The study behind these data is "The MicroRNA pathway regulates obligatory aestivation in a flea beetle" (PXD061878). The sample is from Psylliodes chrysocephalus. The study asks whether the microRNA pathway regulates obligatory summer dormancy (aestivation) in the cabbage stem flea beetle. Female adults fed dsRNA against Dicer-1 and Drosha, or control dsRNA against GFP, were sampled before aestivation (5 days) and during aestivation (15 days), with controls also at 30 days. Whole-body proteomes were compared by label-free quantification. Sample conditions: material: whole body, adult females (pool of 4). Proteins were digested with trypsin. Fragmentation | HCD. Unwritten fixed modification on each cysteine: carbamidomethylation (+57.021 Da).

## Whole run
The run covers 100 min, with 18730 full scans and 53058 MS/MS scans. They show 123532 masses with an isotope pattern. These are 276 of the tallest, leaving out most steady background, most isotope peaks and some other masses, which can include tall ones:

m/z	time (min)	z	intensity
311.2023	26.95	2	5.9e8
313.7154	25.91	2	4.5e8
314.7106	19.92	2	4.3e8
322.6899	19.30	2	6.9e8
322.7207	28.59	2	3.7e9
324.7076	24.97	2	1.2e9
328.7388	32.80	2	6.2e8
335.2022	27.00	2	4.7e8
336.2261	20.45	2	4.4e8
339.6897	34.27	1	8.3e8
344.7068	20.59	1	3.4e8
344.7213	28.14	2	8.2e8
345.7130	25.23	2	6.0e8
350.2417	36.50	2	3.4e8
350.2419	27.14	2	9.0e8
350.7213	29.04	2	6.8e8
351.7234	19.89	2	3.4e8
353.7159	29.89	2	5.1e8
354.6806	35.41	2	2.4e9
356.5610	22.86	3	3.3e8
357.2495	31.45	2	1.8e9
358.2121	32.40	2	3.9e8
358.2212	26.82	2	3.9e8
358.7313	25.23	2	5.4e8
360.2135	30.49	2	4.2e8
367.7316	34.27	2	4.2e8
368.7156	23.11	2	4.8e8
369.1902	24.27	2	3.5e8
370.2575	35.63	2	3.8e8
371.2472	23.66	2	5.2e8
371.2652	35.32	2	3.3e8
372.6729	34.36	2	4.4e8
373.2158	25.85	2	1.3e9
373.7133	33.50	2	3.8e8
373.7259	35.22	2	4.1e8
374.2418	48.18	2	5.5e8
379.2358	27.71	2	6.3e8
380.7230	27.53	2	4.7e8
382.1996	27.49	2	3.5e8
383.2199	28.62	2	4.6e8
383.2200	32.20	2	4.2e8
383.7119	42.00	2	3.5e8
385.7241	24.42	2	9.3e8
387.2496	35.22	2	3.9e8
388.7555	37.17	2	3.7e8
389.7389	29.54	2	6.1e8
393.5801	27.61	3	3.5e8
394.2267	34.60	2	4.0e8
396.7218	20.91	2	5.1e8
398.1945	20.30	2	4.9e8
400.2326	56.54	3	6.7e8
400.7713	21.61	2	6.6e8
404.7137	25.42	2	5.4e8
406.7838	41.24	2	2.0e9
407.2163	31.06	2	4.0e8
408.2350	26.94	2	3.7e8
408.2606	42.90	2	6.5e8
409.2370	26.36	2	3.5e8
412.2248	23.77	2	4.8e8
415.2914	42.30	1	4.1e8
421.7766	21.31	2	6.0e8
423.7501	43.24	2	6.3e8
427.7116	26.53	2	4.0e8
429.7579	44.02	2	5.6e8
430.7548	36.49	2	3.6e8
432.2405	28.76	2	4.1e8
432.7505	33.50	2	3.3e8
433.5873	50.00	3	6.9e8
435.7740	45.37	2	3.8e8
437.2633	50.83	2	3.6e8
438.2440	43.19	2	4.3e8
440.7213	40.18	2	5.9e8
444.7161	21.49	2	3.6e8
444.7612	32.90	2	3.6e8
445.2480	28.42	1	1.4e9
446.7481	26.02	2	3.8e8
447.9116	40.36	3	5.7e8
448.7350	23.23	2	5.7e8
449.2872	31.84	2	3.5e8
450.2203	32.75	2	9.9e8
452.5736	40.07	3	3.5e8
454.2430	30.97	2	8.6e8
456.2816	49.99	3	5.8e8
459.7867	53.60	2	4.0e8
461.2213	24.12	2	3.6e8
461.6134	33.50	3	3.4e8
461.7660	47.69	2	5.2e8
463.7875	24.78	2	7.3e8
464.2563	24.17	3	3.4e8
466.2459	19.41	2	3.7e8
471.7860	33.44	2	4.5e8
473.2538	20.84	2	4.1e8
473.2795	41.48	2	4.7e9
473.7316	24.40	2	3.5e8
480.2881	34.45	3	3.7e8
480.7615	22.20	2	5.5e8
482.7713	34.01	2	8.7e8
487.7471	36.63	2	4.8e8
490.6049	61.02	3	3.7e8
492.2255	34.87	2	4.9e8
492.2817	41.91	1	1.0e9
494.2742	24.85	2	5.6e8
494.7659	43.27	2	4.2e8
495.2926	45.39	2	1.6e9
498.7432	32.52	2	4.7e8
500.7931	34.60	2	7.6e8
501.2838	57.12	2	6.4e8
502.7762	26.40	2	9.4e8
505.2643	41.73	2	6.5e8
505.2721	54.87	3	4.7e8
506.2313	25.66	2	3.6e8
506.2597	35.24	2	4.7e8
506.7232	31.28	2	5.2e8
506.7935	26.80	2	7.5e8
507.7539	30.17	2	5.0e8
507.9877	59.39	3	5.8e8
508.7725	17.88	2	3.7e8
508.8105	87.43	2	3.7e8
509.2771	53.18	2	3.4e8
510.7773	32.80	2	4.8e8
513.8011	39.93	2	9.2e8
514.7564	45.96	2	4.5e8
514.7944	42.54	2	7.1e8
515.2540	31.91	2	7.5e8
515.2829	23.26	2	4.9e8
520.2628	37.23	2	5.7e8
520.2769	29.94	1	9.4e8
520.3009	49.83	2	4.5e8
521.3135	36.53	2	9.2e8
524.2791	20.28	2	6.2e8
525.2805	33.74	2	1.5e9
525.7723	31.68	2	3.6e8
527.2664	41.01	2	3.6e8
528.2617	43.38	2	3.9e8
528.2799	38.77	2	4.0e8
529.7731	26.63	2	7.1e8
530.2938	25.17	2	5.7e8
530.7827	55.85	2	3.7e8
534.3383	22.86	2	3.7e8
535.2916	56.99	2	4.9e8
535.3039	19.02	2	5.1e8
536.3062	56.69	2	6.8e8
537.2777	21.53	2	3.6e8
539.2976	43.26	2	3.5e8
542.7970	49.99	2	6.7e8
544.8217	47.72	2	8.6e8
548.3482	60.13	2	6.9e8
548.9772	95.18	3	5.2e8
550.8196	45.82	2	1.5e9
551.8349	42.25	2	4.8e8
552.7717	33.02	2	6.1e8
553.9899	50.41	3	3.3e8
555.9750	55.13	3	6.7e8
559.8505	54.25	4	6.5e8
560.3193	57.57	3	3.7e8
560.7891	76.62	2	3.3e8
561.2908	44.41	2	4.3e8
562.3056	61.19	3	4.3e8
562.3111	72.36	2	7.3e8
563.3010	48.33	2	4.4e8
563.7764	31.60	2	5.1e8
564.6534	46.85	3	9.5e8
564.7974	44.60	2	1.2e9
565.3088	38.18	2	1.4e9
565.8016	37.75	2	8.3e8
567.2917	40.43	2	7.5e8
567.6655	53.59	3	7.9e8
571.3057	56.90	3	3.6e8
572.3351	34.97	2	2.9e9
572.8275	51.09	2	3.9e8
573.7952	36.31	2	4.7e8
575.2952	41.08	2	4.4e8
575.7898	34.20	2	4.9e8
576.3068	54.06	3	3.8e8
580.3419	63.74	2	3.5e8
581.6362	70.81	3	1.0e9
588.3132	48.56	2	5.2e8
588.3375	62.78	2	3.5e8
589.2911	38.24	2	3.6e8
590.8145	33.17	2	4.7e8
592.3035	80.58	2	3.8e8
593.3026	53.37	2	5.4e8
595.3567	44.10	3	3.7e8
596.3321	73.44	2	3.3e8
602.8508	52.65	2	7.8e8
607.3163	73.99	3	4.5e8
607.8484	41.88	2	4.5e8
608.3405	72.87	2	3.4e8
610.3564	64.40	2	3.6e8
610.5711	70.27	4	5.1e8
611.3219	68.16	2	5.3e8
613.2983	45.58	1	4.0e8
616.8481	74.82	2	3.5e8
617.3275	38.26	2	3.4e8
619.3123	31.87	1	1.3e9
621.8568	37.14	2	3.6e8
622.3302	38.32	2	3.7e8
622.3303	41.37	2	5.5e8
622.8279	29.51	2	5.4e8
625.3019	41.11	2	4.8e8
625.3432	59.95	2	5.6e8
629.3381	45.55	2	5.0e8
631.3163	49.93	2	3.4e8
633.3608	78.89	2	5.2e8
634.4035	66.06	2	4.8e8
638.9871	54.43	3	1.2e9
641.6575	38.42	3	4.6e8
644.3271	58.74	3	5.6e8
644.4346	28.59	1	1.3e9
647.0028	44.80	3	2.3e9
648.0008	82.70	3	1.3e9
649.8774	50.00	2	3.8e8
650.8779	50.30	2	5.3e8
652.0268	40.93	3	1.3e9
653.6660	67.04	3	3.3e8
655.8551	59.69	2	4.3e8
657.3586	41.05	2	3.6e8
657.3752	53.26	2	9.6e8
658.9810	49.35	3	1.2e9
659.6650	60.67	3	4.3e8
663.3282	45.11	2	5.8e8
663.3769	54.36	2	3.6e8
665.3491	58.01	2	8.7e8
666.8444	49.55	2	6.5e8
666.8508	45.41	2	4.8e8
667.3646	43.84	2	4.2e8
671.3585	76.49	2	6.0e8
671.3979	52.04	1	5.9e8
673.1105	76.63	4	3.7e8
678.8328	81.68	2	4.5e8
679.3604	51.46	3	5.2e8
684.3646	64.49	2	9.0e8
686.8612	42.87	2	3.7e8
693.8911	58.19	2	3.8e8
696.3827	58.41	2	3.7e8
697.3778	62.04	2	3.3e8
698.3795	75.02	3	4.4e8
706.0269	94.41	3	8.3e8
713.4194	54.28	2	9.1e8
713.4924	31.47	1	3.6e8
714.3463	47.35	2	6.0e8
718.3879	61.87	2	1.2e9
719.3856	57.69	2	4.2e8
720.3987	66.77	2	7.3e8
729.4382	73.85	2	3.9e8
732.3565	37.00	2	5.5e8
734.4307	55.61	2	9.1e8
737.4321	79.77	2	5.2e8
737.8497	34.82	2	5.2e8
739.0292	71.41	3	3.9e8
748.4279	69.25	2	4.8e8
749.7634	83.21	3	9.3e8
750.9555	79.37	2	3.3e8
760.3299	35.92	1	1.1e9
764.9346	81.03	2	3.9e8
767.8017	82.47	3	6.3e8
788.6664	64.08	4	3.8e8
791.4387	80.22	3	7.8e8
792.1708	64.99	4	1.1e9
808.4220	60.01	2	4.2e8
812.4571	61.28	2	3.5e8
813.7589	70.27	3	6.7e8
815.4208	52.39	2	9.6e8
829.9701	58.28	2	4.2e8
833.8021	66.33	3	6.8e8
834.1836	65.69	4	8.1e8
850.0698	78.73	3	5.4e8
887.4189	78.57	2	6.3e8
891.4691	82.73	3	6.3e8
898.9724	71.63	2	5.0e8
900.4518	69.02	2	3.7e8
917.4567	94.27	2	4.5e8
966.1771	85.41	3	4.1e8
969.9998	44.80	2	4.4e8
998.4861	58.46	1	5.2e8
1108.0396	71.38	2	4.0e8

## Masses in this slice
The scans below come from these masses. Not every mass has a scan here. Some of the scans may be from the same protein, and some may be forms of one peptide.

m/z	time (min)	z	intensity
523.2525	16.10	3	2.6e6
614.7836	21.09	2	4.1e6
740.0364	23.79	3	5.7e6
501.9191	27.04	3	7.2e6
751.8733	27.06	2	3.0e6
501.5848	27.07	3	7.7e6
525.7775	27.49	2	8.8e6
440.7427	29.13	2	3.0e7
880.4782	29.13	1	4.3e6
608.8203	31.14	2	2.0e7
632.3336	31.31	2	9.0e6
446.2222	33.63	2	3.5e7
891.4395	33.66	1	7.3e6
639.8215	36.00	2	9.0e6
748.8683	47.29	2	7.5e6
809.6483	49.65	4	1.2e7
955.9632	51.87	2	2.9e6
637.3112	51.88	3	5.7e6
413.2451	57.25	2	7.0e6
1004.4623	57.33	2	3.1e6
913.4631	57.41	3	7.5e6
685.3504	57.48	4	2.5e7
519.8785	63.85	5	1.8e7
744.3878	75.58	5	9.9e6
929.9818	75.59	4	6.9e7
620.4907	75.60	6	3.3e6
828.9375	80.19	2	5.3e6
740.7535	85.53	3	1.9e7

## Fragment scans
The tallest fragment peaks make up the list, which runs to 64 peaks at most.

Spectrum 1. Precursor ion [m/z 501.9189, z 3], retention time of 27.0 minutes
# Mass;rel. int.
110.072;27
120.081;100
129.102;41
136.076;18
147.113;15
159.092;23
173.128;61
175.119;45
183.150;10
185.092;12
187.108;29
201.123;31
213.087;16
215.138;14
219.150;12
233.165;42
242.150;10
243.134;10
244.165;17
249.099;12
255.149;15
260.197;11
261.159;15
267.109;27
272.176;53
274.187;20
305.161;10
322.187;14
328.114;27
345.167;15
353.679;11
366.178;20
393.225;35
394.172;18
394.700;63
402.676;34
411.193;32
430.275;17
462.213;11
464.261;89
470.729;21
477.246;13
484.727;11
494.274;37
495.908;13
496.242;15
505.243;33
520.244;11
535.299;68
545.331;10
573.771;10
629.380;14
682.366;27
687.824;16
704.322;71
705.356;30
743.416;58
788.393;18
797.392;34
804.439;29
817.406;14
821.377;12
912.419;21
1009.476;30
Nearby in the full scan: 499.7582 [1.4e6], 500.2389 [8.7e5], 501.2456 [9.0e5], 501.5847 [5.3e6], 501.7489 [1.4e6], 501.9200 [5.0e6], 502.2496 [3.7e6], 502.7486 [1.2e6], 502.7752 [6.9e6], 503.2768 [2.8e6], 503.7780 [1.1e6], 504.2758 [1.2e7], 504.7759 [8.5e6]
Candidate sequences:
- KVEHPDDFAAAFR picked at isotope +1 - confident
Source protein: Acetyl-CoA carboxylase (PSYICH_LOCUS350, A0A9P0CJ11)
Fragment matches:
* 175.119 = y1
* 322.187 = y2
* 393.225 = y3
* 464.261 = y4
* 535.299 = y5
* 682.366 = y6
* 797.392 = y7
* 912.419 = y8
* 1009.476 = y9
* 505.243 = y9^2+
* 573.771 = y10^2+
* 687.824 = y12^2+
* 494.274 = b4
* 353.679 = b6^2+
* 821.377 = b7
* 411.193 = b7^2+
* 484.727 = b8^2+
* 520.244 = b9^2+
* 305.161 = y2-NH3
* 477.246 = b4-NH3
* 345.167 = b6-NH3^2+
* 402.676 = b7-NH3^2+
* 495.908 = p-NH3^3+
* 185.092 = internal PD-CO
* 213.087 = internal PD
* 249.099 = internal EH-H2O
* 267.109 = internal EH
* 328.114 = internal PDD
* 366.178 = internal VEH
* 110.072 = immonium H
* 120.081 = immonium F
* 496.242 = p-NH3^3+ iso1

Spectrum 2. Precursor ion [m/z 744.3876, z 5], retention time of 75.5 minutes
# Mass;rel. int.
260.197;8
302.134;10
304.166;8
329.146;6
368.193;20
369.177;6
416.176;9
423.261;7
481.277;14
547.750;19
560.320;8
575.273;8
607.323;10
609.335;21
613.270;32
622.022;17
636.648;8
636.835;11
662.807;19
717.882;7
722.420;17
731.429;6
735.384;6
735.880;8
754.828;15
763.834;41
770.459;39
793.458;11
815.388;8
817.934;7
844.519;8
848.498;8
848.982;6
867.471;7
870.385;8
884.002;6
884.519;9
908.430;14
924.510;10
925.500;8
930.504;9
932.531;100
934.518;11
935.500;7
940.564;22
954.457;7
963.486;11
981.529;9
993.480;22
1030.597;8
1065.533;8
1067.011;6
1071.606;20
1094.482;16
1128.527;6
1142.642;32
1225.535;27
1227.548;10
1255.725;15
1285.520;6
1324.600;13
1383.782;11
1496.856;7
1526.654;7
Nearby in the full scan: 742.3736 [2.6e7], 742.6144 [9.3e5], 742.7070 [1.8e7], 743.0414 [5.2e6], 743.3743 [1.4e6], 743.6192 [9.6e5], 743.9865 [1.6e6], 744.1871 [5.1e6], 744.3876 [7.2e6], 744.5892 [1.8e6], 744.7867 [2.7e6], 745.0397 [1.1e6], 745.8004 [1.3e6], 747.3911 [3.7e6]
Candidate sequences:
- LQVEHPCTEMVSDVNLPAAQLQIAMGLPLHYIK picked at isotope +2 - confident
Source protein: Acetyl-CoA carboxylase (PSYICH_LOCUS350, A0A9P0CJ11)
Fragment matches:
* 260.197 = y2
* 423.261 = y3
* 560.320 = y4
* 770.459 = y6
* 940.564 = y8
* 1071.606 = y9
* 1142.642 = y10
* 1255.725 = y11
* 1383.782 = y12
* 1496.856 = y13
* 884.002 = y16^2+
* 932.531 = y17^2+
* 622.022 = y17^3+
* 607.323 = b5
* 304.166 = b5^2+
* 1094.482 = b9
* 547.750 = b9^2+
* 1225.535 = b10
* 613.270 = b10^2+
* 1324.600 = b11
* 662.807 = b11^2+
* 1526.654 = b13
* 763.834 = b13^2+
* 870.385 = b15^2+
* 754.828 = b13-H2O^2+
* 302.134 = internal VSD
* 329.146 = internal DVN
* 368.193 = internal PAAQ
* 416.176 = internal SDVN
* 481.277 = internal PAAQL
* 609.335 = internal PAAQLQ

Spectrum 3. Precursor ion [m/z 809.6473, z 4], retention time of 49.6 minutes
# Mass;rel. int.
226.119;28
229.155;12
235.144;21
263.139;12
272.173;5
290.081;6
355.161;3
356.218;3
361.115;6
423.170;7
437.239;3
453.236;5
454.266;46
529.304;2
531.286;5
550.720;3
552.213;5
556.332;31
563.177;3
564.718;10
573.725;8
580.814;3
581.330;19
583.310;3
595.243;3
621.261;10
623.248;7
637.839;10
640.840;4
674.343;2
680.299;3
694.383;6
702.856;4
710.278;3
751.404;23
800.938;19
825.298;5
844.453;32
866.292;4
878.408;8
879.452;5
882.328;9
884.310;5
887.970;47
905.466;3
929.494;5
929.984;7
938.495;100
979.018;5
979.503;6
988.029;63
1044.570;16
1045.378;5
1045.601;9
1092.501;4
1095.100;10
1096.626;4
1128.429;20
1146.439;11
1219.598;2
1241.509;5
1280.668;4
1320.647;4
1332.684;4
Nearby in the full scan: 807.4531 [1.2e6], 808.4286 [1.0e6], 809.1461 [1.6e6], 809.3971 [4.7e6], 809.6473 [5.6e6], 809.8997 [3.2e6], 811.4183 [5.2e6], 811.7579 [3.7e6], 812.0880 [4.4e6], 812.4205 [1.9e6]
Candidate sequences: none found

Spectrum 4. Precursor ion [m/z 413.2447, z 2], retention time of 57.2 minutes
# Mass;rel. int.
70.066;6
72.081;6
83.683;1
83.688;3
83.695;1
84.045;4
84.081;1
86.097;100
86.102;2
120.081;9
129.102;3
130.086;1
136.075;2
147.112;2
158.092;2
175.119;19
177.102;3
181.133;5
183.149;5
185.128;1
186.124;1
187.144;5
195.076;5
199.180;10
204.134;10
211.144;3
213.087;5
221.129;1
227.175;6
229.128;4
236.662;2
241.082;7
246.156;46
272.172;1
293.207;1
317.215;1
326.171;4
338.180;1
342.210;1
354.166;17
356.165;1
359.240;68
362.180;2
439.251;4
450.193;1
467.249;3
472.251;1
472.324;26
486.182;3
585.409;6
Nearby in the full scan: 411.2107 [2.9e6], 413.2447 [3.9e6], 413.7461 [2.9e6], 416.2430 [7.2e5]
Candidate sequences:
- [-17.0265]-QELLLAR - confident
Source protein: 26S proteasome non-ATPase regulatory subunit 8 (PSYICH_LOCUS3284, A0A9P0G6P7)
Fragment matches:
* 175.119 = y1
* 246.156 = y2
* 359.240 = y3
* 472.324 = y4
* 236.662 = y4^2+
* 585.409 = y5
* 293.207 = y5^2+
* 241.082 = b2
* 354.166 = b3
* 467.249 = b4
* 158.092 = y1-NH3
* 229.128 = y2-NH3
* 342.210 = y3-NH3
* 84.045 = a1
* 213.087 = a2
* 326.171 = a3
* 439.251 = a4
* 185.128 = internal LA
* 199.180 = internal LL-CO
* 227.175 = internal LL
* 86.097 = immonium L/I

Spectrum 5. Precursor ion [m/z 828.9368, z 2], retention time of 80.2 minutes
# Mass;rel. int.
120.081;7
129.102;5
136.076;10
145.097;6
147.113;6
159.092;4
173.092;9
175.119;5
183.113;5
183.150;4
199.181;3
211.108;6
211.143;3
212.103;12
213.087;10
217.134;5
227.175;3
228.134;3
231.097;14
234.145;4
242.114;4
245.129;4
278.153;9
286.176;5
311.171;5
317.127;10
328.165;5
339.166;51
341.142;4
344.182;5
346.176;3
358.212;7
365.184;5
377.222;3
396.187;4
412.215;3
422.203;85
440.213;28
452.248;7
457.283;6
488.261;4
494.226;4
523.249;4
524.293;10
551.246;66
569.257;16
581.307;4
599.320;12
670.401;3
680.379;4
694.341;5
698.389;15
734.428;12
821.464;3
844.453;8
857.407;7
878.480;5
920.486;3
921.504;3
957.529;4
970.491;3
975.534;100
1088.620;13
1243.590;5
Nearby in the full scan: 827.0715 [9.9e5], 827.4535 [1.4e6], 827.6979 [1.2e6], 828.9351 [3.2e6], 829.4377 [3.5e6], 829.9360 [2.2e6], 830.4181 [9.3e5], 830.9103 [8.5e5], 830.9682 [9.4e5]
Candidate sequences:
- [-17.0265]-QVQTEIPGSPIFVMK - confident
Source protein: Acetyl-CoA carboxylase (PSYICH_LOCUS350, A0A9P0CJ11)
Fragment matches:
* 147.113 = y1
* 278.153 = y2
* 377.222 = y3
* 524.293 = y4
* 734.428 = y6
* 821.464 = y7
* 878.480 = y8
* 975.534 = y9
* 1088.620 = y10
* 211.108 = b2
* 339.166 = b3
* 440.213 = b4
* 569.257 = b5
* 129.102 = y1-H2O
* 957.529 = y9-H2O
* 422.203 = b4-H2O
* 551.246 = b5-H2O
* 183.113 = a2
* 311.171 = a3
* 183.150 = internal IP-CO
* 211.143 = internal IP
* 213.087 = internal TE-H2O
* 228.134 = internal VQ
* 231.097 = internal TE
* 242.114 = internal PGS
* 344.182 = internal TEI
* 358.212 = internal PIF
* 452.248 = internal PGSPI
* 457.283 = internal PIFV
* 599.320 = internal PGSPIF
* 120.081 = immonium F

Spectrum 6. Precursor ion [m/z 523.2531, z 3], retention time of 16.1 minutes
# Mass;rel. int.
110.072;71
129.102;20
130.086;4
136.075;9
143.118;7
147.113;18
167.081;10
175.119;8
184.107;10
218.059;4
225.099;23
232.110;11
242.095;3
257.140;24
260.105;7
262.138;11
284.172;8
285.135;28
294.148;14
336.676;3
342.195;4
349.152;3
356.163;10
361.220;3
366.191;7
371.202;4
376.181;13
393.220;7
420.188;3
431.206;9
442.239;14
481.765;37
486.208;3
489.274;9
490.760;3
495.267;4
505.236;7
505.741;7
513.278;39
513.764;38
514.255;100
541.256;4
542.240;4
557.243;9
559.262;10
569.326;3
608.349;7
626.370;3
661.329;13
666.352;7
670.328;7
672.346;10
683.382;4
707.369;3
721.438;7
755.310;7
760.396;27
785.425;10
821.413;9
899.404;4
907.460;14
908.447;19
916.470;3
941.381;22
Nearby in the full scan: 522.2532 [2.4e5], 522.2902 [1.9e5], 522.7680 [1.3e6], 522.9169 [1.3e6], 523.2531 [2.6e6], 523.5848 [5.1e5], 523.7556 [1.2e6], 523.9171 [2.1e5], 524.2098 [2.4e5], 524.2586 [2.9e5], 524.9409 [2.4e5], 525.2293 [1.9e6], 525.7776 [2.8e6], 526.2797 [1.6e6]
Candidate sequences:
- GCVHTAEEGLAASHK picked at isotope +1 - confident
Source protein: Acetyl-CoA carboxylase (PSYICH_LOCUS350, A0A9P0CJ11)
Fragment matches:
* 147.113 = y1
* 284.172 = y2
* 371.202 = y3
* 442.239 = y4
* 513.278 = y5
* 257.140 = y5^2+
* 683.382 = y7
* 342.195 = y7^2+
* 218.059 = b2
* 755.310 = b7
* 941.381 = b9
* 129.102 = y1-H2O
* 130.086 = y1-NH3
* 495.267 = y5-H2O
* 608.349 = y6-H2O
* 666.352 = y7-NH3
* 110.072 = immonium H

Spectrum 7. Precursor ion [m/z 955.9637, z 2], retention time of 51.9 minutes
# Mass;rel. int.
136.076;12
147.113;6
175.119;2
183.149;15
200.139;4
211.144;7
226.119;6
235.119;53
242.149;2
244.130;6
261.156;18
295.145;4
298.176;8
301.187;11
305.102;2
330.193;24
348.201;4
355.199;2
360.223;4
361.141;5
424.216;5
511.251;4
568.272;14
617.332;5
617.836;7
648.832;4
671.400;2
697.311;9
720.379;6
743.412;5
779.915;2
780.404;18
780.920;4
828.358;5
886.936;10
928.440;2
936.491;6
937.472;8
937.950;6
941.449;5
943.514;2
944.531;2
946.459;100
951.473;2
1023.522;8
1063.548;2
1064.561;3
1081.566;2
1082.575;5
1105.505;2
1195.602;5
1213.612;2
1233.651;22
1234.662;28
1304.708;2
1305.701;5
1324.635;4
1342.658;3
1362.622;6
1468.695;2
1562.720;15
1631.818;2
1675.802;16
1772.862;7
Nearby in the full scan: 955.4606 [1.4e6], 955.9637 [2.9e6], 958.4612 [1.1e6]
Candidate sequences:
- HPLSIEQYLMEGSYNK picked at isotope +2 - leaning
- HPLSIEQ[+0.9840]YLMEGSYNK picked at isotope +1 - doubtful
Either deamidation, or the instrument picked a heavier isotope.
Source protein: 26S proteasome non-ATPase regulatory subunit 8 (PSYICH_LOCUS3284, A0A9P0G6P7)
Fragment matches (top candidate):
* 147.113 = y1
* 261.156 = y2
* 424.216 = y3
* 511.251 = y4
* 568.272 = y5
* 697.311 = y6
* 828.358 = y7
* 941.449 = y8
* 235.119 = b2
* 348.201 = b3
* 1081.566 = b9
* 244.130 = y2-NH3
* 330.193 = b3-H2O
* 1063.548 = b9-H2O
* 1324.635 = b11-NH3
* 946.459 = p-NH3^2+
* 183.149 = internal PL-CO
* 211.144 = internal PL
* 298.176 = internal PLS
* 136.076 = immonium Y
* 1082.575 = b9 iso1

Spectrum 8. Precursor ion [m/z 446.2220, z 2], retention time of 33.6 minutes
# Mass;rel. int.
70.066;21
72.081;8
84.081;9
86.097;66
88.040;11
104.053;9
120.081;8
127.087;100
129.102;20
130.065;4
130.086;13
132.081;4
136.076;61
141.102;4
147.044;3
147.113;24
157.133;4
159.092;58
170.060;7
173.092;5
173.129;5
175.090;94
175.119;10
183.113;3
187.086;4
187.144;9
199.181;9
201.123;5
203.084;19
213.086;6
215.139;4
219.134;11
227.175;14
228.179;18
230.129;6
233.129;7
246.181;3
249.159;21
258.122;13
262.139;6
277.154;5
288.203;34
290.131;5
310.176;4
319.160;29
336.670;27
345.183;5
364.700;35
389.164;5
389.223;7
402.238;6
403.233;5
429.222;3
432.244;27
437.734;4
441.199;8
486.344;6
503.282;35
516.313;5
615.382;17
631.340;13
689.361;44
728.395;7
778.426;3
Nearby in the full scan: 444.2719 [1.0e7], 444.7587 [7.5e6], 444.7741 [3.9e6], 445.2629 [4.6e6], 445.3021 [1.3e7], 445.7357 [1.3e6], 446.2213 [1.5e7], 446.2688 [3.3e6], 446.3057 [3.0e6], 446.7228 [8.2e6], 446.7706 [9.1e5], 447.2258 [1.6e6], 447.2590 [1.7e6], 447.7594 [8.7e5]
Candidate sequences:
- AMWALGDK - confident
Source protein: Acetyl-CoA carboxylase (PSYICH_LOCUS350, A0A9P0CJ11)
Fragment matches:
* 147.113 = y1
* 262.139 = y2
* 319.160 = y3
* 432.244 = y4
* 503.282 = y5
* 689.361 = y6
* 345.183 = y6^2+
* 203.084 = b2
* 389.164 = b3
* 129.102 = y1-H2O
* 130.086 = y1-NH3
* 336.670 = y6-NH3^2+
* 175.090 = a2
* 230.129 = internal WA-CO
* 258.122 = internal WA
* 84.081 = immonium K-NH3
* 86.097 = immonium L/I
* 88.040 = immonium D
* 104.053 = immonium M
* 159.092 = immonium W

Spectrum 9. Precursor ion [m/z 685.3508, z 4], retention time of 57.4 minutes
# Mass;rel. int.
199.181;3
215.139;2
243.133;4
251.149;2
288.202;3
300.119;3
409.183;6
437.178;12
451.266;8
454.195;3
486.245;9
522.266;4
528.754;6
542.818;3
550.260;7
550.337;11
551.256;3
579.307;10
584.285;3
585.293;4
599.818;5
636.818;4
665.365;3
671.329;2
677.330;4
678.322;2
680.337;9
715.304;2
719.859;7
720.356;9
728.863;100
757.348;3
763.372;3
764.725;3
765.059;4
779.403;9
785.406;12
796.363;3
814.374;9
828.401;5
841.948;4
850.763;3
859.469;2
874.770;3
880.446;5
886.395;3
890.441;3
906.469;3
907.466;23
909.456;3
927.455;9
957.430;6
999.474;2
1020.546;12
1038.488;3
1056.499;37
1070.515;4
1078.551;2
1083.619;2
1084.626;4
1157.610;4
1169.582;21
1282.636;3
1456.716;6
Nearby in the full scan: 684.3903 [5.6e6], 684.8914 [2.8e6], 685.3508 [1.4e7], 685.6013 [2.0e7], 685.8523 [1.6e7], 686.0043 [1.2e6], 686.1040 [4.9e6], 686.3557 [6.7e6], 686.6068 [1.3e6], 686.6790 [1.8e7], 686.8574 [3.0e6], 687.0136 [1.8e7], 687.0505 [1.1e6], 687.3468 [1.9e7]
Candidate sequences:
- VAEFHTELELLPSDHIQNDVYIR - confident
Source protein: 26S proteasome non-ATPase regulatory subunit 8 (PSYICH_LOCUS3284, A0A9P0G6P7)
Fragment matches:
* 288.202 = y2
* 451.266 = y3
* 550.337 = y4
* 665.365 = y5
* 779.403 = y6
* 907.466 = y7
* 1020.546 = y8
* 1157.610 = y9
* 579.307 = y9^2+
* 636.818 = y10^2+
* 680.337 = y11^2+
* 1456.716 = y12
* 728.863 = y12^2+
* 486.245 = y12^3+
* 785.406 = y13^2+
* 841.948 = y14^2+
* 906.469 = y15^2+
* 764.725 = y19^3+
* 880.446 = y22^3+
* 584.285 = b5
* 814.374 = b7
* 927.455 = b8
* 1056.499 = b9
* 528.754 = b9^2+
* 1169.582 = b10
* 585.293 = b10^2+
* 763.372 = b20^3+
* 1282.636 = b22^2+
* 890.441 = y7-NH3
* 671.329 = y11-H2O^2+
* 719.859 = y12-H2O^2+
* 720.356 = y12-NH3^2+
* 796.363 = b7-H2O
* 909.456 = b8-H2O
* 1038.488 = b9-H2O
* 215.139 = internal EL-CO
* 243.133 = internal EL
* 251.149 = internal HI
* 300.119 = internal PSD
* 437.178 = internal PSDH
* 550.260 = internal PSDHI
* 678.322 = internal PSDHIQ
* 765.059 = y19^3+ iso1

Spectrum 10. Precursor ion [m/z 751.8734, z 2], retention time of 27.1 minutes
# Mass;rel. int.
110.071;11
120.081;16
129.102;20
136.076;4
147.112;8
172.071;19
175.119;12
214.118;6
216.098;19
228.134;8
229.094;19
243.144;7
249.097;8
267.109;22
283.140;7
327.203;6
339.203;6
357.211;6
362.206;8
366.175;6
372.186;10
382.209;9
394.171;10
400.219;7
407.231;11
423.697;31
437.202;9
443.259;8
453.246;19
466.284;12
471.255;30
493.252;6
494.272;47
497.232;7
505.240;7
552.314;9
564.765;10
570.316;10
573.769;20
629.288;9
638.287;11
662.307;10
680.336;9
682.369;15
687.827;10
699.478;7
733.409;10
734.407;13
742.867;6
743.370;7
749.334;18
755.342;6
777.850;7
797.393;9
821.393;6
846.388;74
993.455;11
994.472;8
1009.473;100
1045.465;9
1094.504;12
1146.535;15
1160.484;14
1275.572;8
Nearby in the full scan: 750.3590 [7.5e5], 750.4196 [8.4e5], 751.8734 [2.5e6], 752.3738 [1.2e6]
Candidate sequences:
- KVEHPDDFAAAFR - confident
Source protein: Acetyl-CoA carboxylase (PSYICH_LOCUS350, A0A9P0CJ11)
Fragment matches:
* 175.119 = y1
* 682.369 = y6
* 797.393 = y7
* 1009.473 = y9
* 505.240 = y9^2+
* 1146.535 = y10
* 573.769 = y10^2+
* 1275.572 = y11
* 638.287 = y11^2+
* 687.827 = y12^2+
* 357.211 = b3
* 494.272 = b4
* 564.765 = y10-H2O^2+
* 629.288 = y11-H2O^2+
* 339.203 = b3-H2O
* 742.867 = p-H2O^2+
* 214.118 = internal AAA
* 366.175 = internal VEH
* 110.071 = immonium H
* 120.081 = immonium F
* 743.370 = p-H2O^2+ iso1
Probably co-isolated: TNTDGNKEQGITFPSGGMQNR, 3+, precursor 751.35. Ions: b2 216.098, y6 662.307, y7 749.334, y8 846.388, y9 993.455, y10 1094.504

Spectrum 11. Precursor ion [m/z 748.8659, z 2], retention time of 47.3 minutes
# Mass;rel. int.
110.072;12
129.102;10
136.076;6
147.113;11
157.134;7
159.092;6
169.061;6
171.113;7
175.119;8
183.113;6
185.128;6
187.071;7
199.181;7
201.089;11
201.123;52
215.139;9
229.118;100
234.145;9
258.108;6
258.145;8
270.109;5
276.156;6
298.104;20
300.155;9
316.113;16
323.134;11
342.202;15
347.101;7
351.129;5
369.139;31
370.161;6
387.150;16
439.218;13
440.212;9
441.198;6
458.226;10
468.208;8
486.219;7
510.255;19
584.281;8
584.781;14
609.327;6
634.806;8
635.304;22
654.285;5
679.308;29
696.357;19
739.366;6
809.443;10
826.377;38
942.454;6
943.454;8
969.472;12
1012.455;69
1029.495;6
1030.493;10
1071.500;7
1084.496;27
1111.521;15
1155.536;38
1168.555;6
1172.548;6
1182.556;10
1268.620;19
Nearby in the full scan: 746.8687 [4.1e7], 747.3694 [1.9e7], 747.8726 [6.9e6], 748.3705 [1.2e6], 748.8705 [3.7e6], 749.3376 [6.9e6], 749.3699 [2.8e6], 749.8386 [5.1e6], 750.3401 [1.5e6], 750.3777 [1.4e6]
Candidate sequences:
- VEIADCLSVAYEK - confident
Source protein: 26S proteasome non-ATPase regulatory subunit 8 (PSYICH_LOCUS3284, A0A9P0G6P7)
Fragment matches:
* 147.113 = y1
* 276.156 = y2
* 439.218 = y3
* 510.255 = y4
* 609.327 = y5
* 696.357 = y6
* 809.443 = y7
* 969.472 = y8
* 1084.496 = y9
* 1155.536 = y10
* 1268.620 = y11
* 229.118 = b2
* 342.202 = b3
* 129.102 = y1-H2O
* 258.145 = y2-H2O
* 201.123 = a2
* 157.134 = internal IA-CO
* 171.113 = internal VA
* 185.128 = internal IA
* 300.155 = internal IAD
* 347.101 = internal ADC
* 136.076 = immonium Y
Probably co-isolated: EGEAVWFGCEVSK, 2+, precursor 749.34. Ions: b2 187.071, y2 234.145, b3 316.113, b4 387.150, b5 486.219, y6 679.308, y7 826.377, y8 1012.455, y9 1111.521, y10 1182.556

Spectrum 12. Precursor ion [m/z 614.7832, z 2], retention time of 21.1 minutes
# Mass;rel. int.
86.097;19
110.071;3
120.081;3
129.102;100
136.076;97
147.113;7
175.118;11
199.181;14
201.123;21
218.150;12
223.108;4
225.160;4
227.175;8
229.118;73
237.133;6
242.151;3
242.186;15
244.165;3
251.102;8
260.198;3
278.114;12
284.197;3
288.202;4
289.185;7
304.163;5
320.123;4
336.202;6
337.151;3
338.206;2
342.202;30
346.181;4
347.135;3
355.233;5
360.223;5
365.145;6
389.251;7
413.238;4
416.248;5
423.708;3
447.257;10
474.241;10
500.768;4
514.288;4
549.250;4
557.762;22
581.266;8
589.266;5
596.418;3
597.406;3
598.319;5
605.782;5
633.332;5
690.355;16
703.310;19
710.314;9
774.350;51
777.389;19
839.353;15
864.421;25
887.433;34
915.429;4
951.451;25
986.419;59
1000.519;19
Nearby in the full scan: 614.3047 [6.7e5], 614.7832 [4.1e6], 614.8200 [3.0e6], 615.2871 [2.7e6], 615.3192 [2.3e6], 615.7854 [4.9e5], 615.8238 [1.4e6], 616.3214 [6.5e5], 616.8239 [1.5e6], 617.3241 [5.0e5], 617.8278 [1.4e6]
Candidate sequences:
- GGYSSSGWSAAAK - confident
Source protein: Acetyl-CoA carboxylase (PSYICH_LOCUS350, A0A9P0CJ11)
Fragment matches:
* 147.113 = y1
* 218.150 = y2
* 289.185 = y3
* 360.223 = y4
* 447.257 = y5
* 633.332 = y6
* 690.355 = y7
* 777.389 = y8
* 864.421 = y9
* 951.451 = y10
* 557.762 = y11^2+
* 278.114 = b3
* 365.145 = b4
* 129.102 = y1-H2O
* 201.123 = y2-NH3
* 423.708 = y9-H2O^2+
* 549.250 = y11-NH3^2+
* 347.135 = b4-H2O
* 337.151 = a4
* 605.782 = p-H2O^2+
* 136.076 = immonium Y
Probably co-isolated: VEIIANDQGNR, 2+, precursor 614.82. Ions: y1 175.118, b2 229.118, b3 342.202, y3 346.181, y4 474.241, y5 589.266, y6 703.310, y7 774.350, y8 887.433, y9 1000.519

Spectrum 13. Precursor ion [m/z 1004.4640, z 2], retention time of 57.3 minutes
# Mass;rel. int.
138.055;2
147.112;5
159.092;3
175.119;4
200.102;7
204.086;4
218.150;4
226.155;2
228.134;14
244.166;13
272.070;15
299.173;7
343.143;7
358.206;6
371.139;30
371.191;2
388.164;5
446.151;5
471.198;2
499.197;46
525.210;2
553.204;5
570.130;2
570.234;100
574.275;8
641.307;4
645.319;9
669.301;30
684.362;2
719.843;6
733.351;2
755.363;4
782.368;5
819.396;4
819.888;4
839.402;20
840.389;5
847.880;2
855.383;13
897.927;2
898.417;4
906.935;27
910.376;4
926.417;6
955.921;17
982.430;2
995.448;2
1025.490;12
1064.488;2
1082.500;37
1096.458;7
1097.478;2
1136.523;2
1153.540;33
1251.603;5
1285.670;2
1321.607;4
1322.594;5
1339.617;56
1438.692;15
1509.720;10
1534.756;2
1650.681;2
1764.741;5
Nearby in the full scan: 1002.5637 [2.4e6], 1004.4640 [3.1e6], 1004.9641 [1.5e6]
Candidate sequences:
- CQ[-17.0265]VQAVWAGWGHASENPK - leaning
Source protein: Acetyl-CoA carboxylase (PSYICH_LOCUS350, A0A9P0CJ11), if the peptide is right
Fragment matches:
* 147.112 = y1
* 244.166 = y2
* 358.206 = y3
* 574.275 = y5
* 645.319 = y6
* 782.368 = y7
* 839.402 = y8
* 1025.490 = y9
* 1082.500 = y10
* 1153.540 = y11
* 1339.617 = y12
* 1438.692 = y13
* 719.843 = y13^2+
* 1509.720 = y14
* 755.363 = y14^2+
* 819.396 = y15^2+
* 272.070 = b2
* 371.139 = b3
* 499.197 = b4
* 570.234 = b5
* 669.301 = b6
* 855.383 = b7
* 926.417 = b8
* 1764.741 = b16
* 226.155 = y2-H2O
* 1064.488 = y10-H2O
* 1136.523 = y11-NH3
* 1321.607 = y12-H2O
* 1322.594 = y12-NH3
* 553.204 = b5-NH3
* 343.143 = a3
* 471.198 = a4
* 641.307 = a6
* 898.417 = a8
* 995.448 = p-H2O^2+
* 200.102 = internal QA
* 228.134 = internal VQ
* 299.173 = internal VQA
* 159.092 = immonium W

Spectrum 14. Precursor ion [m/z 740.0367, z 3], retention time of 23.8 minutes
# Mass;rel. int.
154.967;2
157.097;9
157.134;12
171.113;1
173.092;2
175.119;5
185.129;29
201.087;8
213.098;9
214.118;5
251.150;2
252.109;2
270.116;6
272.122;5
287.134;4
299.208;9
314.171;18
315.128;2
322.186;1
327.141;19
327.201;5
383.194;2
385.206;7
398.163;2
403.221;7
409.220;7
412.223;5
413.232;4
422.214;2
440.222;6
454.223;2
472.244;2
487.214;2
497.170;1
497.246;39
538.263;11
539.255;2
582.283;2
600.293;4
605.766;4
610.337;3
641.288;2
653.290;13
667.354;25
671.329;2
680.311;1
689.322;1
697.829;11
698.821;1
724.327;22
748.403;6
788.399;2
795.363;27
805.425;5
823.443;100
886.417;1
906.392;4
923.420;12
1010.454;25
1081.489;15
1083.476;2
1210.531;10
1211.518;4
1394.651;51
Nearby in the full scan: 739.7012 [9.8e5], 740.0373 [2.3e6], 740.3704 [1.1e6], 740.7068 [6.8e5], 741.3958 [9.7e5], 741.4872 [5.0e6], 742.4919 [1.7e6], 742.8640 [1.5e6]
Candidate sequences: none found

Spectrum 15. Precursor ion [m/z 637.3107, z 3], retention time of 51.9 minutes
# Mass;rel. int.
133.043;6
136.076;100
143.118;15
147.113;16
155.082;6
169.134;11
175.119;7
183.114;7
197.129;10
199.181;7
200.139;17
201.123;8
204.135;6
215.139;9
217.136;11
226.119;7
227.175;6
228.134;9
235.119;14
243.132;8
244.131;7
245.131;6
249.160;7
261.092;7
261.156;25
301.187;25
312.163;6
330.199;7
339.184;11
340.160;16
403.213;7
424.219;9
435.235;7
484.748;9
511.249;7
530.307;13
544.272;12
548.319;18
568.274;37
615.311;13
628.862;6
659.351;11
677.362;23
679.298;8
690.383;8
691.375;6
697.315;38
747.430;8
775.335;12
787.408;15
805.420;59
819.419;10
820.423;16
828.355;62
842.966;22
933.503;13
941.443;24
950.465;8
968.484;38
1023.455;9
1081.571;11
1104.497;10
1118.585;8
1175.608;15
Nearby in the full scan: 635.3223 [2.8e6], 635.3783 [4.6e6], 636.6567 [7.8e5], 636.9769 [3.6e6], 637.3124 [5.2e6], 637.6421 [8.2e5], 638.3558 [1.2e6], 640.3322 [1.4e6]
Candidate sequences:
- HPLSIEQYLMEGSYNK picked at isotope +1 - confident
Source protein: 26S proteasome non-ATPase regulatory subunit 8 (PSYICH_LOCUS3284, A0A9P0G6P7)
Fragment matches:
* 147.113 = y1
* 261.156 = y2
* 424.219 = y3
* 511.249 = y4
* 568.274 = y5
* 697.315 = y6
* 828.355 = y7
* 941.443 = y8
* 1104.497 = y9
* 235.119 = b2
* 435.235 = b4
* 548.319 = b5
* 677.362 = b6
* 339.184 = b6^2+
* 805.420 = b7
* 403.213 = b7^2+
* 968.484 = b8
* 484.748 = b8^2+
* 1081.571 = b9
* 244.131 = y2-NH3
* 679.298 = y6-H2O
* 340.160 = y6-H2O^2+
* 530.307 = b5-H2O
* 659.351 = b6-H2O
* 787.408 = b7-H2O
* 950.465 = b8-H2O
* 183.114 = internal LS-H2O
* 201.123 = internal LS
* 215.139 = internal IE-CO
* 217.136 = internal LM-CO
* 243.132 = internal IE
* 245.131 = internal LM
* 261.092 = internal ME
* 136.076 = immonium Y

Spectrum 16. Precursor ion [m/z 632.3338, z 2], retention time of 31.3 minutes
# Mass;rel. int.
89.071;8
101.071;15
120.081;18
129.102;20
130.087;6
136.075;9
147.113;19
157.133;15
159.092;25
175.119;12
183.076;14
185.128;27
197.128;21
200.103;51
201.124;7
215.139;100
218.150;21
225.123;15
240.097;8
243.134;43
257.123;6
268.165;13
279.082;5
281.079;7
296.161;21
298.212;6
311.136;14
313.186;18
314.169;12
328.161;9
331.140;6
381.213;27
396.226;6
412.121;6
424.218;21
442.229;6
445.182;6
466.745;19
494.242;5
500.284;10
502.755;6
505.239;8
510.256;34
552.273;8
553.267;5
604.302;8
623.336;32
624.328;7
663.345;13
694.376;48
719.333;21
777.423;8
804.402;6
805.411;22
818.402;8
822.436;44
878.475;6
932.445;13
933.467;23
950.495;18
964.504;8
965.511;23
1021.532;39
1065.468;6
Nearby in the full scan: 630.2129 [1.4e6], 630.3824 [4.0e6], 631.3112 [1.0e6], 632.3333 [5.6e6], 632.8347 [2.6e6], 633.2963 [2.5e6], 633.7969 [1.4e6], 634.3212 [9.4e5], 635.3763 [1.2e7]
Candidate sequences:
- ELAQQAIEYAK - confident
Source protein: 26S proteasome non-ATPase regulatory subunit 8 (PSYICH_LOCUS3284, A0A9P0G6P7)
Fragment matches:
* 147.113 = y1
* 218.150 = y2
* 381.213 = y3
* 510.256 = y4
* 623.336 = y5
* 694.376 = y6
* 822.436 = y7
* 950.495 = y8
* 1021.532 = y9
* 243.134 = b2
* 314.169 = b3
* 442.229 = b4
* 129.102 = y1-H2O
* 130.087 = y1-NH3
* 201.124 = y2-NH3
* 805.411 = y7-NH3
* 933.467 = y8-NH3
* 466.745 = y8-H2O^2+
* 502.755 = y9-NH3^2+
* 225.123 = b2-H2O
* 296.161 = b3-H2O
* 424.218 = b4-H2O
* 552.273 = b5-H2O
* 553.267 = b5-NH3
* 215.139 = a2
* 157.133 = internal LA-CO
* 185.128 = internal LA
* 200.103 = internal AQ
* 257.123 = internal QQ
* 313.186 = internal LAQ
* 328.161 = internal AQQ
* 101.071 = immonium Q
* 136.075 = immonium Y

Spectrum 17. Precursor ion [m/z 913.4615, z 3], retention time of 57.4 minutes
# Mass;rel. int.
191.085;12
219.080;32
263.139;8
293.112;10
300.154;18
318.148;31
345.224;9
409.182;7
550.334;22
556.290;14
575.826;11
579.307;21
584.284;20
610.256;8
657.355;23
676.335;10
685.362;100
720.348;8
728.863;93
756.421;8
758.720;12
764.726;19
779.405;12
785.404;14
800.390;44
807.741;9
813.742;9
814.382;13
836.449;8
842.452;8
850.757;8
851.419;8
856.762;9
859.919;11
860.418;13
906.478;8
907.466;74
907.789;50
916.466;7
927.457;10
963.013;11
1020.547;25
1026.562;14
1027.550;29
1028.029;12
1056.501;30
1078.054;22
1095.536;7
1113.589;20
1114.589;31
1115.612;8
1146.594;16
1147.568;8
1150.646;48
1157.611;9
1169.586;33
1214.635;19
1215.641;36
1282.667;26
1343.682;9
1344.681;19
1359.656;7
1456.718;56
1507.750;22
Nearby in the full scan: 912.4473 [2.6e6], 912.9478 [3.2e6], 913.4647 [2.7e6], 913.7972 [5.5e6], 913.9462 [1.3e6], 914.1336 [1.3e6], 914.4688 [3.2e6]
The same neutral mass as scan 9, in a different charge state and at about the same time. Shared peaks include scan 9's y7, y8, y9, y9^2+, y12, y12^2+, y13^2+ and y15^2+.
Candidate sequences:
- VAEFHTELELLPSDHIQNDVYIR - confident
Source protein: 26S proteasome non-ATPase regulatory subunit 8 (PSYICH_LOCUS3284, A0A9P0G6P7)
Fragment matches:
* 550.334 = y4
* 779.405 = y6
* 907.466 = y7
* 1020.547 = y8
* 1157.611 = y9
* 579.307 = y9^2+
* 1359.656 = y11
* 1456.718 = y12
* 728.863 = y12^2+
* 785.404 = y13^2+
* 906.478 = y15^2+
* 963.013 = y16^2+
* 1078.054 = y18^2+
* 1146.594 = y19^2+
* 856.762 = y21^3+
* 300.154 = b3
* 584.284 = b5
* 814.382 = b7
* 927.457 = b8
* 1056.501 = b9
* 1169.586 = b10
* 1282.667 = b11
* 859.919 = b15^2+
* 916.466 = b16^2+
* 720.348 = y12-NH3^2+
* 556.290 = a5
* 907.789 = p-NH3^3+
* 263.139 = internal VY
* 860.418 = b15^2+ iso1
Probably co-isolated: SMVYETSLLDPNEGIR, 2+, precursor 912.45. Ions: b2 219.080, b3 318.148, y3 345.224, b5 610.256, y6 685.362, y7 800.390, y9 1026.562, y10 1113.589, y11 1214.635, y12 1343.682

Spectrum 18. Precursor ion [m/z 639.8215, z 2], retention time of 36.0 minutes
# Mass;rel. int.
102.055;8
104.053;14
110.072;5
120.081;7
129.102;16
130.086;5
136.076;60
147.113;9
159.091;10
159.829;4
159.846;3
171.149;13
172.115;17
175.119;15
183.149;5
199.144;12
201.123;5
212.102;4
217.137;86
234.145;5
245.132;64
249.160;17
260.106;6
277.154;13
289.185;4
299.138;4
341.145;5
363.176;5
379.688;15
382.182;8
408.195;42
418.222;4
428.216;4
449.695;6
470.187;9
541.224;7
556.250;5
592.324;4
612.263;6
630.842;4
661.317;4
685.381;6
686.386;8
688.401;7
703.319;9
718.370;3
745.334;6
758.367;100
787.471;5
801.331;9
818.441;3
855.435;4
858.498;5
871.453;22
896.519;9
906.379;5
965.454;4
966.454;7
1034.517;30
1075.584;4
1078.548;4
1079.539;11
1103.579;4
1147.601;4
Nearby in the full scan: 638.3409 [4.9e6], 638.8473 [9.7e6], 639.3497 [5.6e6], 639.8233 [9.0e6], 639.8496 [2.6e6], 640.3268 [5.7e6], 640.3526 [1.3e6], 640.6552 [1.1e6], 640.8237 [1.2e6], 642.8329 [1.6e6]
Candidate sequences:
- MLYLPNEEAAK - confident
Source protein: 26S proteasome non-ATPase regulatory subunit 8 (PSYICH_LOCUS3284, A0A9P0G6P7)
Fragment matches:
* 147.113 = y1
* 289.185 = y3
* 661.317 = y6
* 758.367 = y7
* 379.688 = y7^2+
* 871.453 = y8
* 1034.517 = y9
* 1147.601 = y10
* 245.132 = b2
* 408.195 = b3
* 129.102 = y1-H2O
* 130.086 = y1-NH3
* 201.123 = y2-NH3
* 217.137 = a2
* 212.102 = internal PN
* 249.160 = internal LY-CO
* 277.154 = internal LY
* 341.145 = internal PNE
* 470.187 = internal PNEE
* 541.224 = internal PNEEA
* 612.263 = internal PNEEAA
* 102.055 = immonium E
* 104.053 = immonium M
* 136.076 = immonium Y
Probably co-isolated: RPASNCDPYAVTEAIVR, 3+, precursor 640.32. Ions: y1 175.119, y6 688.401, y7 787.471, b7 801.331, y8 858.498

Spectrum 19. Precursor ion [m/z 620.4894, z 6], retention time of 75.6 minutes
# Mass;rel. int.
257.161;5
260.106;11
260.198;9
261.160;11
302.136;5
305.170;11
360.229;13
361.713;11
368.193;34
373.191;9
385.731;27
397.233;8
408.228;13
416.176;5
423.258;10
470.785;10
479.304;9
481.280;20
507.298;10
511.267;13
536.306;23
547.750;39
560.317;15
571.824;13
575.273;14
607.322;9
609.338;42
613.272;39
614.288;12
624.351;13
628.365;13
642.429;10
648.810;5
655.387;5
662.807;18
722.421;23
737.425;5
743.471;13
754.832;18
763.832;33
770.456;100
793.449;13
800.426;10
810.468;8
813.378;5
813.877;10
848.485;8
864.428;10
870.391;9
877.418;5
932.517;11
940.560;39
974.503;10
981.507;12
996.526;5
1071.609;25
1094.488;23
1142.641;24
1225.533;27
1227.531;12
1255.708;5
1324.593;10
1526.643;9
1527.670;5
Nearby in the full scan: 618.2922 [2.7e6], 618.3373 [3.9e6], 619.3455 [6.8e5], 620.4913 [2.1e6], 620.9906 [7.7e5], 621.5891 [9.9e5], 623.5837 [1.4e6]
Candidate sequences:
- LQVEHPCTEMVSDVNLPAAQLQIAMGLPLHYIK picked at isotope +2 - fairly confident
Source protein: Acetyl-CoA carboxylase (PSYICH_LOCUS350, A0A9P0CJ11)
Fragment matches:
* 260.198 = y2
* 423.258 = y3
* 560.317 = y4
* 770.456 = y6
* 385.731 = y6^2+
* 940.560 = y8
* 470.785 = y8^2+
* 1071.609 = y9
* 536.306 = y9^2+
* 1142.641 = y10
* 571.824 = y10^2+
* 1255.708 = y11
* 628.365 = y11^2+
* 848.485 = y15^2+
* 932.517 = y17^2+
* 607.322 = b5
* 1094.488 = b9
* 547.750 = b9^2+
* 1225.533 = b10
* 613.272 = b10^2+
* 1324.593 = b11
* 662.807 = b11^2+
* 1526.643 = b13
* 763.832 = b13^2+
* 813.378 = b14^2+
* 870.391 = b15^2+
* 754.832 = b13-H2O^2+
* 260.106 = internal AMG
* 302.136 = internal VSD
* 368.193 = internal PAAQ
* 373.191 = internal IAMG
* 416.176 = internal SDVN
* 481.280 = internal PAAQL
* 511.267 = internal PLHY
* 609.338 = internal PAAQLQ
* 624.351 = internal PLHYI
* 813.877 = b14^2+ iso1

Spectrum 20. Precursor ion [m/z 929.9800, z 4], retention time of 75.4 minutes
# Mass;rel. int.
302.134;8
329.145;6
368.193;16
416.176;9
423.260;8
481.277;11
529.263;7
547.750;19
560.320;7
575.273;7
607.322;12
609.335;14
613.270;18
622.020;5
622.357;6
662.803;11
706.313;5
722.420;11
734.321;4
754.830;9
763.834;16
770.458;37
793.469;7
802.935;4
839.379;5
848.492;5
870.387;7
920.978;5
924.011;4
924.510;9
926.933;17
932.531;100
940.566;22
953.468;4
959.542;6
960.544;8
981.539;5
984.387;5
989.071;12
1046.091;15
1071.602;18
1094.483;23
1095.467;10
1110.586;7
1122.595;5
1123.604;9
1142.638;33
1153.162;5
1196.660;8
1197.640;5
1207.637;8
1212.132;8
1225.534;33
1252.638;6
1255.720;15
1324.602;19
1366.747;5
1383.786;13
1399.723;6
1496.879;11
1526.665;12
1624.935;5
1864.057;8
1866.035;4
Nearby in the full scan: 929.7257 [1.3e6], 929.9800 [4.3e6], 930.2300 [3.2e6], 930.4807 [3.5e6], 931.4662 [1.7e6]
Candidate sequences:
- LQVEHPCTEMVSDVNLPAAQLQIAMGLPLHYIK picked at isotope +1 - confident
Source protein: Acetyl-CoA carboxylase (PSYICH_LOCUS350, A0A9P0CJ11)
Fragment matches:
* 423.260 = y3
* 560.320 = y4
* 770.458 = y6
* 940.566 = y8
* 1071.602 = y9
* 1142.638 = y10
* 1255.720 = y11
* 1383.786 = y12
* 1496.879 = y13
* 1624.935 = y14
* 848.492 = y15^2+
* 1864.057 = y17
* 932.531 = y17^2+
* 622.020 = y17^3+
* 989.071 = y18^2+
* 1046.091 = y19^2+
* 1196.660 = y22^2+
* 607.322 = b5
* 1094.483 = b9
* 547.750 = b9^2+
* 1225.534 = b10
* 613.270 = b10^2+
* 1324.602 = b11
* 662.803 = b11^2+
* 706.313 = b12^2+
* 1526.665 = b13
* 763.834 = b13^2+
* 870.387 = b15^2+
* 926.933 = b16^2+
* 1366.747 = y12-NH3
* 924.011 = y17-NH3^2+
* 754.830 = b13-H2O^2+
* 302.134 = internal VSD
* 329.145 = internal DVN
* 368.193 = internal PAAQ
* 416.176 = internal SDVN
* 481.277 = internal PAAQL
* 609.335 = internal PAAQLQ
* 622.357 = y17^3+ iso1
* 924.510 = y17-NH3^2+ iso1

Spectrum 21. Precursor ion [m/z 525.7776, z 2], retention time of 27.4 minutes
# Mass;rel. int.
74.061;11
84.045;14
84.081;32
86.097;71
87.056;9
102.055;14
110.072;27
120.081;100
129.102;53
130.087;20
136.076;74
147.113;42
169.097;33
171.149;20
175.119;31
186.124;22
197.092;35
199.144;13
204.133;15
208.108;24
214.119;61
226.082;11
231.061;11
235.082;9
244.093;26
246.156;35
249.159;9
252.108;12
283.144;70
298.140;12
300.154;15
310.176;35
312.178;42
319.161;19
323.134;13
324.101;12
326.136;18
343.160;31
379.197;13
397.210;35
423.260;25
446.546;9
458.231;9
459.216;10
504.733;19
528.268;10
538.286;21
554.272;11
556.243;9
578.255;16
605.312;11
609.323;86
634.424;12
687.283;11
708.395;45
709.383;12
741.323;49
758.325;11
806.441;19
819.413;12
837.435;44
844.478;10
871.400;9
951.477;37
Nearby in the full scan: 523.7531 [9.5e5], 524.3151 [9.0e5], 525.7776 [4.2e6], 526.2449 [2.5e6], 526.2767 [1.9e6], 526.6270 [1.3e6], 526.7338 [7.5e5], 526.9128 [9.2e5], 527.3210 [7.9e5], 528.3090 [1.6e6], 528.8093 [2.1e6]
Candidate sequences:
- VNEVADLYK - confident
Source protein: 26S proteasome non-ATPase regulatory subunit 8 (PSYICH_LOCUS3284, A0A9P0G6P7)
Fragment matches:
* 147.113 = y1
* 310.176 = y2
* 423.260 = y3
* 538.286 = y4
* 609.323 = y5
* 708.395 = y6
* 837.435 = y7
* 951.477 = y8
* 214.119 = b2
* 343.160 = b3
* 129.102 = y1-H2O
* 130.087 = y1-NH3
* 197.092 = b2-NH3
* 326.136 = b3-NH3
* 186.124 = a2
* 226.082 = internal NE-H2O
* 244.093 = internal NE
* 300.154 = internal EVA
* 84.045 = immonium E-H2O
* 84.081 = immonium K-NH3
* 86.097 = immonium L/I
* 87.056 = immonium N
* 102.055 = immonium E
* 136.076 = immonium Y

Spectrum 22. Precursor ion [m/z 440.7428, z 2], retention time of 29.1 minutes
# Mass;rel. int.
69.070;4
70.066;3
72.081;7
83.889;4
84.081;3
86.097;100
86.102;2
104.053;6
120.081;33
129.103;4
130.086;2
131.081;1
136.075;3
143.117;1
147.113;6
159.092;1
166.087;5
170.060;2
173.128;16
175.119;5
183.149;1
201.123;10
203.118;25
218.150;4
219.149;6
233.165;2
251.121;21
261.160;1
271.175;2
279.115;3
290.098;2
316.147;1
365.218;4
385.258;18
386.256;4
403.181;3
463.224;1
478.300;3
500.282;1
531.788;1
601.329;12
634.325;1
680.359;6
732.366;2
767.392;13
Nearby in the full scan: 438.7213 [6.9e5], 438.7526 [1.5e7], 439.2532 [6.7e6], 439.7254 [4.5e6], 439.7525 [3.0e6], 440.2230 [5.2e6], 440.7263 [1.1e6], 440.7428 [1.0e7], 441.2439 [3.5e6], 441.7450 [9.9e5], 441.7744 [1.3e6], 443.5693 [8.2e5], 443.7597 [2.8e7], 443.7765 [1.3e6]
Candidate sequences:
- ISSDLFAK - confident
Source protein: Acetyl-CoA carboxylase (PSYICH_LOCUS350, A0A9P0CJ11)
Fragment matches:
* 147.113 = y1
* 218.150 = y2
* 365.218 = y3
* 478.300 = y4
* 680.359 = y6
* 767.392 = y7
* 201.123 = b2
* 403.181 = b4
* 129.103 = y1-H2O
* 130.086 = y1-NH3
* 173.128 = a2
* 233.165 = internal LF-CO
* 261.160 = internal LF
* 290.098 = internal SSD
* 316.147 = internal SDL
* 84.081 = immonium K-NH3
* 86.097 = immonium L/I
* 120.081 = immonium F

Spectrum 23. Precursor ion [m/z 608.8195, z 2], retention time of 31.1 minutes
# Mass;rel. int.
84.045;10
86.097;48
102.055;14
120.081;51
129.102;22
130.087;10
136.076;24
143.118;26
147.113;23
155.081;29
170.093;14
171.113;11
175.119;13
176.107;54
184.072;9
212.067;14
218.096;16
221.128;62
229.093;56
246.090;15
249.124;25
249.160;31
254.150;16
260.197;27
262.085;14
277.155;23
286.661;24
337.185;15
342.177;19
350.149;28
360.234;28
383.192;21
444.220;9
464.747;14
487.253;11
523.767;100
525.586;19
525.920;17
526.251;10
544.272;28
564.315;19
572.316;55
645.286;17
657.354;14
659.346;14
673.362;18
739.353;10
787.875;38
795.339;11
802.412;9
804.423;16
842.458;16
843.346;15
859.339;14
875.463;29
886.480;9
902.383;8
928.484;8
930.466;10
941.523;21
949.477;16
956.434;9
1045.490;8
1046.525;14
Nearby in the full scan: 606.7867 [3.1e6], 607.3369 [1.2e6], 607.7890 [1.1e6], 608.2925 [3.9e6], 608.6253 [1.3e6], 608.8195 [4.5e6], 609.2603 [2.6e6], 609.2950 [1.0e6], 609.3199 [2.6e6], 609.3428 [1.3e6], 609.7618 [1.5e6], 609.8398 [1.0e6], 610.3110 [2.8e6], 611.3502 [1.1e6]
Candidate sequences:
- NNIAFIGPNEK - confident
Source protein: Acetyl-CoA carboxylase (PSYICH_LOCUS350, A0A9P0CJ11)
Fragment matches:
* 147.113 = y1
* 487.253 = y4
* 544.272 = y5
* 657.354 = y6
* 804.423 = y7
* 875.463 = y8
* 229.093 = b2
* 342.177 = b3
* 673.362 = b6
* 129.102 = y1-H2O
* 130.087 = y1-NH3
* 212.067 = b2-NH3
* 84.045 = immonium E-H2O
* 86.097 = immonium L/I
* 102.055 = immonium E
* 120.081 = immonium F

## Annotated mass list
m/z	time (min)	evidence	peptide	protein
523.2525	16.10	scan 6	GCVHTAEEGLAASHK picked at isotope +1	Acetyl-CoA carboxylase (A0A9P0CJ11)
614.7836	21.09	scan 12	GGYSSSGWSAAAK	Acetyl-CoA carboxylase (A0A9P0CJ11)
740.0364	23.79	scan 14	unlabelled	-
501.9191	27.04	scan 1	KVEHPDDFAAAFR picked at isotope +1	Acetyl-CoA carboxylase (A0A9P0CJ11)
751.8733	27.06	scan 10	KVEHPDDFAAAFR	Acetyl-CoA carboxylase (A0A9P0CJ11)
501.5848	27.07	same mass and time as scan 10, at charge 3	KVEHPDDFAAAFR	Acetyl-CoA carboxylase (A0A9P0CJ11)
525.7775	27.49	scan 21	VNEVADLYK	26S proteasome non-ATPase regulatory subunit 8 (A0A9P0G6P7)
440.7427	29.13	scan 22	ISSDLFAK	Acetyl-CoA carboxylase (A0A9P0CJ11)
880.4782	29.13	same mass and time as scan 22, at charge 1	ISSDLFAK	Acetyl-CoA carboxylase (A0A9P0CJ11)
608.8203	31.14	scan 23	NNIAFIGPNEK	Acetyl-CoA carboxylase (A0A9P0CJ11)
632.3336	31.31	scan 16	ELAQQAIEYAK	26S proteasome non-ATPase regulatory subunit 8 (A0A9P0G6P7)
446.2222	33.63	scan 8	AMWALGDK	Acetyl-CoA carboxylase (A0A9P0CJ11)
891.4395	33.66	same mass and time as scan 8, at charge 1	AMWALGDK	Acetyl-CoA carboxylase (A0A9P0CJ11)
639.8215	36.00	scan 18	MLYLPNEEAAK	26S proteasome non-ATPase regulatory subunit 8 (A0A9P0G6P7)
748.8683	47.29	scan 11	VEIADCLSVAYEK	26S proteasome non-ATPase regulatory subunit 8 (A0A9P0G6P7)
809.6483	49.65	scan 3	unlabelled	-
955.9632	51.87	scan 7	HPLSIEQYLMEGSYNK picked at isotope +2 (uncertain)	26S proteasome non-ATPase regulatory subunit 8 (A0A9P0G6P7)
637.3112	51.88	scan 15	HPLSIEQYLMEGSYNK picked at isotope +1	26S proteasome non-ATPase regulatory subunit 8 (A0A9P0G6P7)
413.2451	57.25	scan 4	[-17.0265]-QELLLAR	26S proteasome non-ATPase regulatory subunit 8 (A0A9P0G6P7)
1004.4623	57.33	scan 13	CQ[-17.0265]VQAVWAGWGHASENPK (uncertain)	Acetyl-CoA carboxylase (A0A9P0CJ11), if the peptide is right
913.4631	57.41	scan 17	VAEFHTELELLPSDHIQNDVYIR	26S proteasome non-ATPase regulatory subunit 8 (A0A9P0G6P7)
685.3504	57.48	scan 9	VAEFHTELELLPSDHIQNDVYIR	26S proteasome non-ATPase regulatory subunit 8 (A0A9P0G6P7)
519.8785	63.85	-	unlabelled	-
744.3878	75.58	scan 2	LQVEHPCTEMVSDVNLPAAQLQIAMGLPLHYIK picked at isotope +2	Acetyl-CoA carboxylase (A0A9P0CJ11)
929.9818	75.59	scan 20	LQVEHPCTEMVSDVNLPAAQLQIAMGLPLHYIK picked at isotope +1	Acetyl-CoA carboxylase (A0A9P0CJ11)
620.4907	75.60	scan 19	LQVEHPCTEMVSDVNLPAAQLQIAMGLPLHYIK picked at isotope +2	Acetyl-CoA carboxylase (A0A9P0CJ11)
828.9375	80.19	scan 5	[-17.0265]-QVQTEIPGSPIFVMK	Acetyl-CoA carboxylase (A0A9P0CJ11)
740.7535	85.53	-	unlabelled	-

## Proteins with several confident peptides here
- Scans 1, 2, 5, 6, 8, 10, 12, 19, 20, 22 and 23: 8 peptides of Acetyl-CoA carboxylase (PSYICH_LOCUS350, A0A9P0CJ11). These scans cover residues 135-147, 302-320, 353-375, 395-422 and 514-546 of its 2444 residues. Scan 13 may belong here too.
- Scans 4, 7, 9, 11, 15, 16, 17, 18 and 21: 7 peptides of 26S proteasome non-ATPase regulatory subunit 8 (PSYICH_LOCUS3284, A0A9P0G6P7). These scans cover residues 4-12, 55-61, 121-159, 185-197, 206-216 and 251-261 of its 267 residues.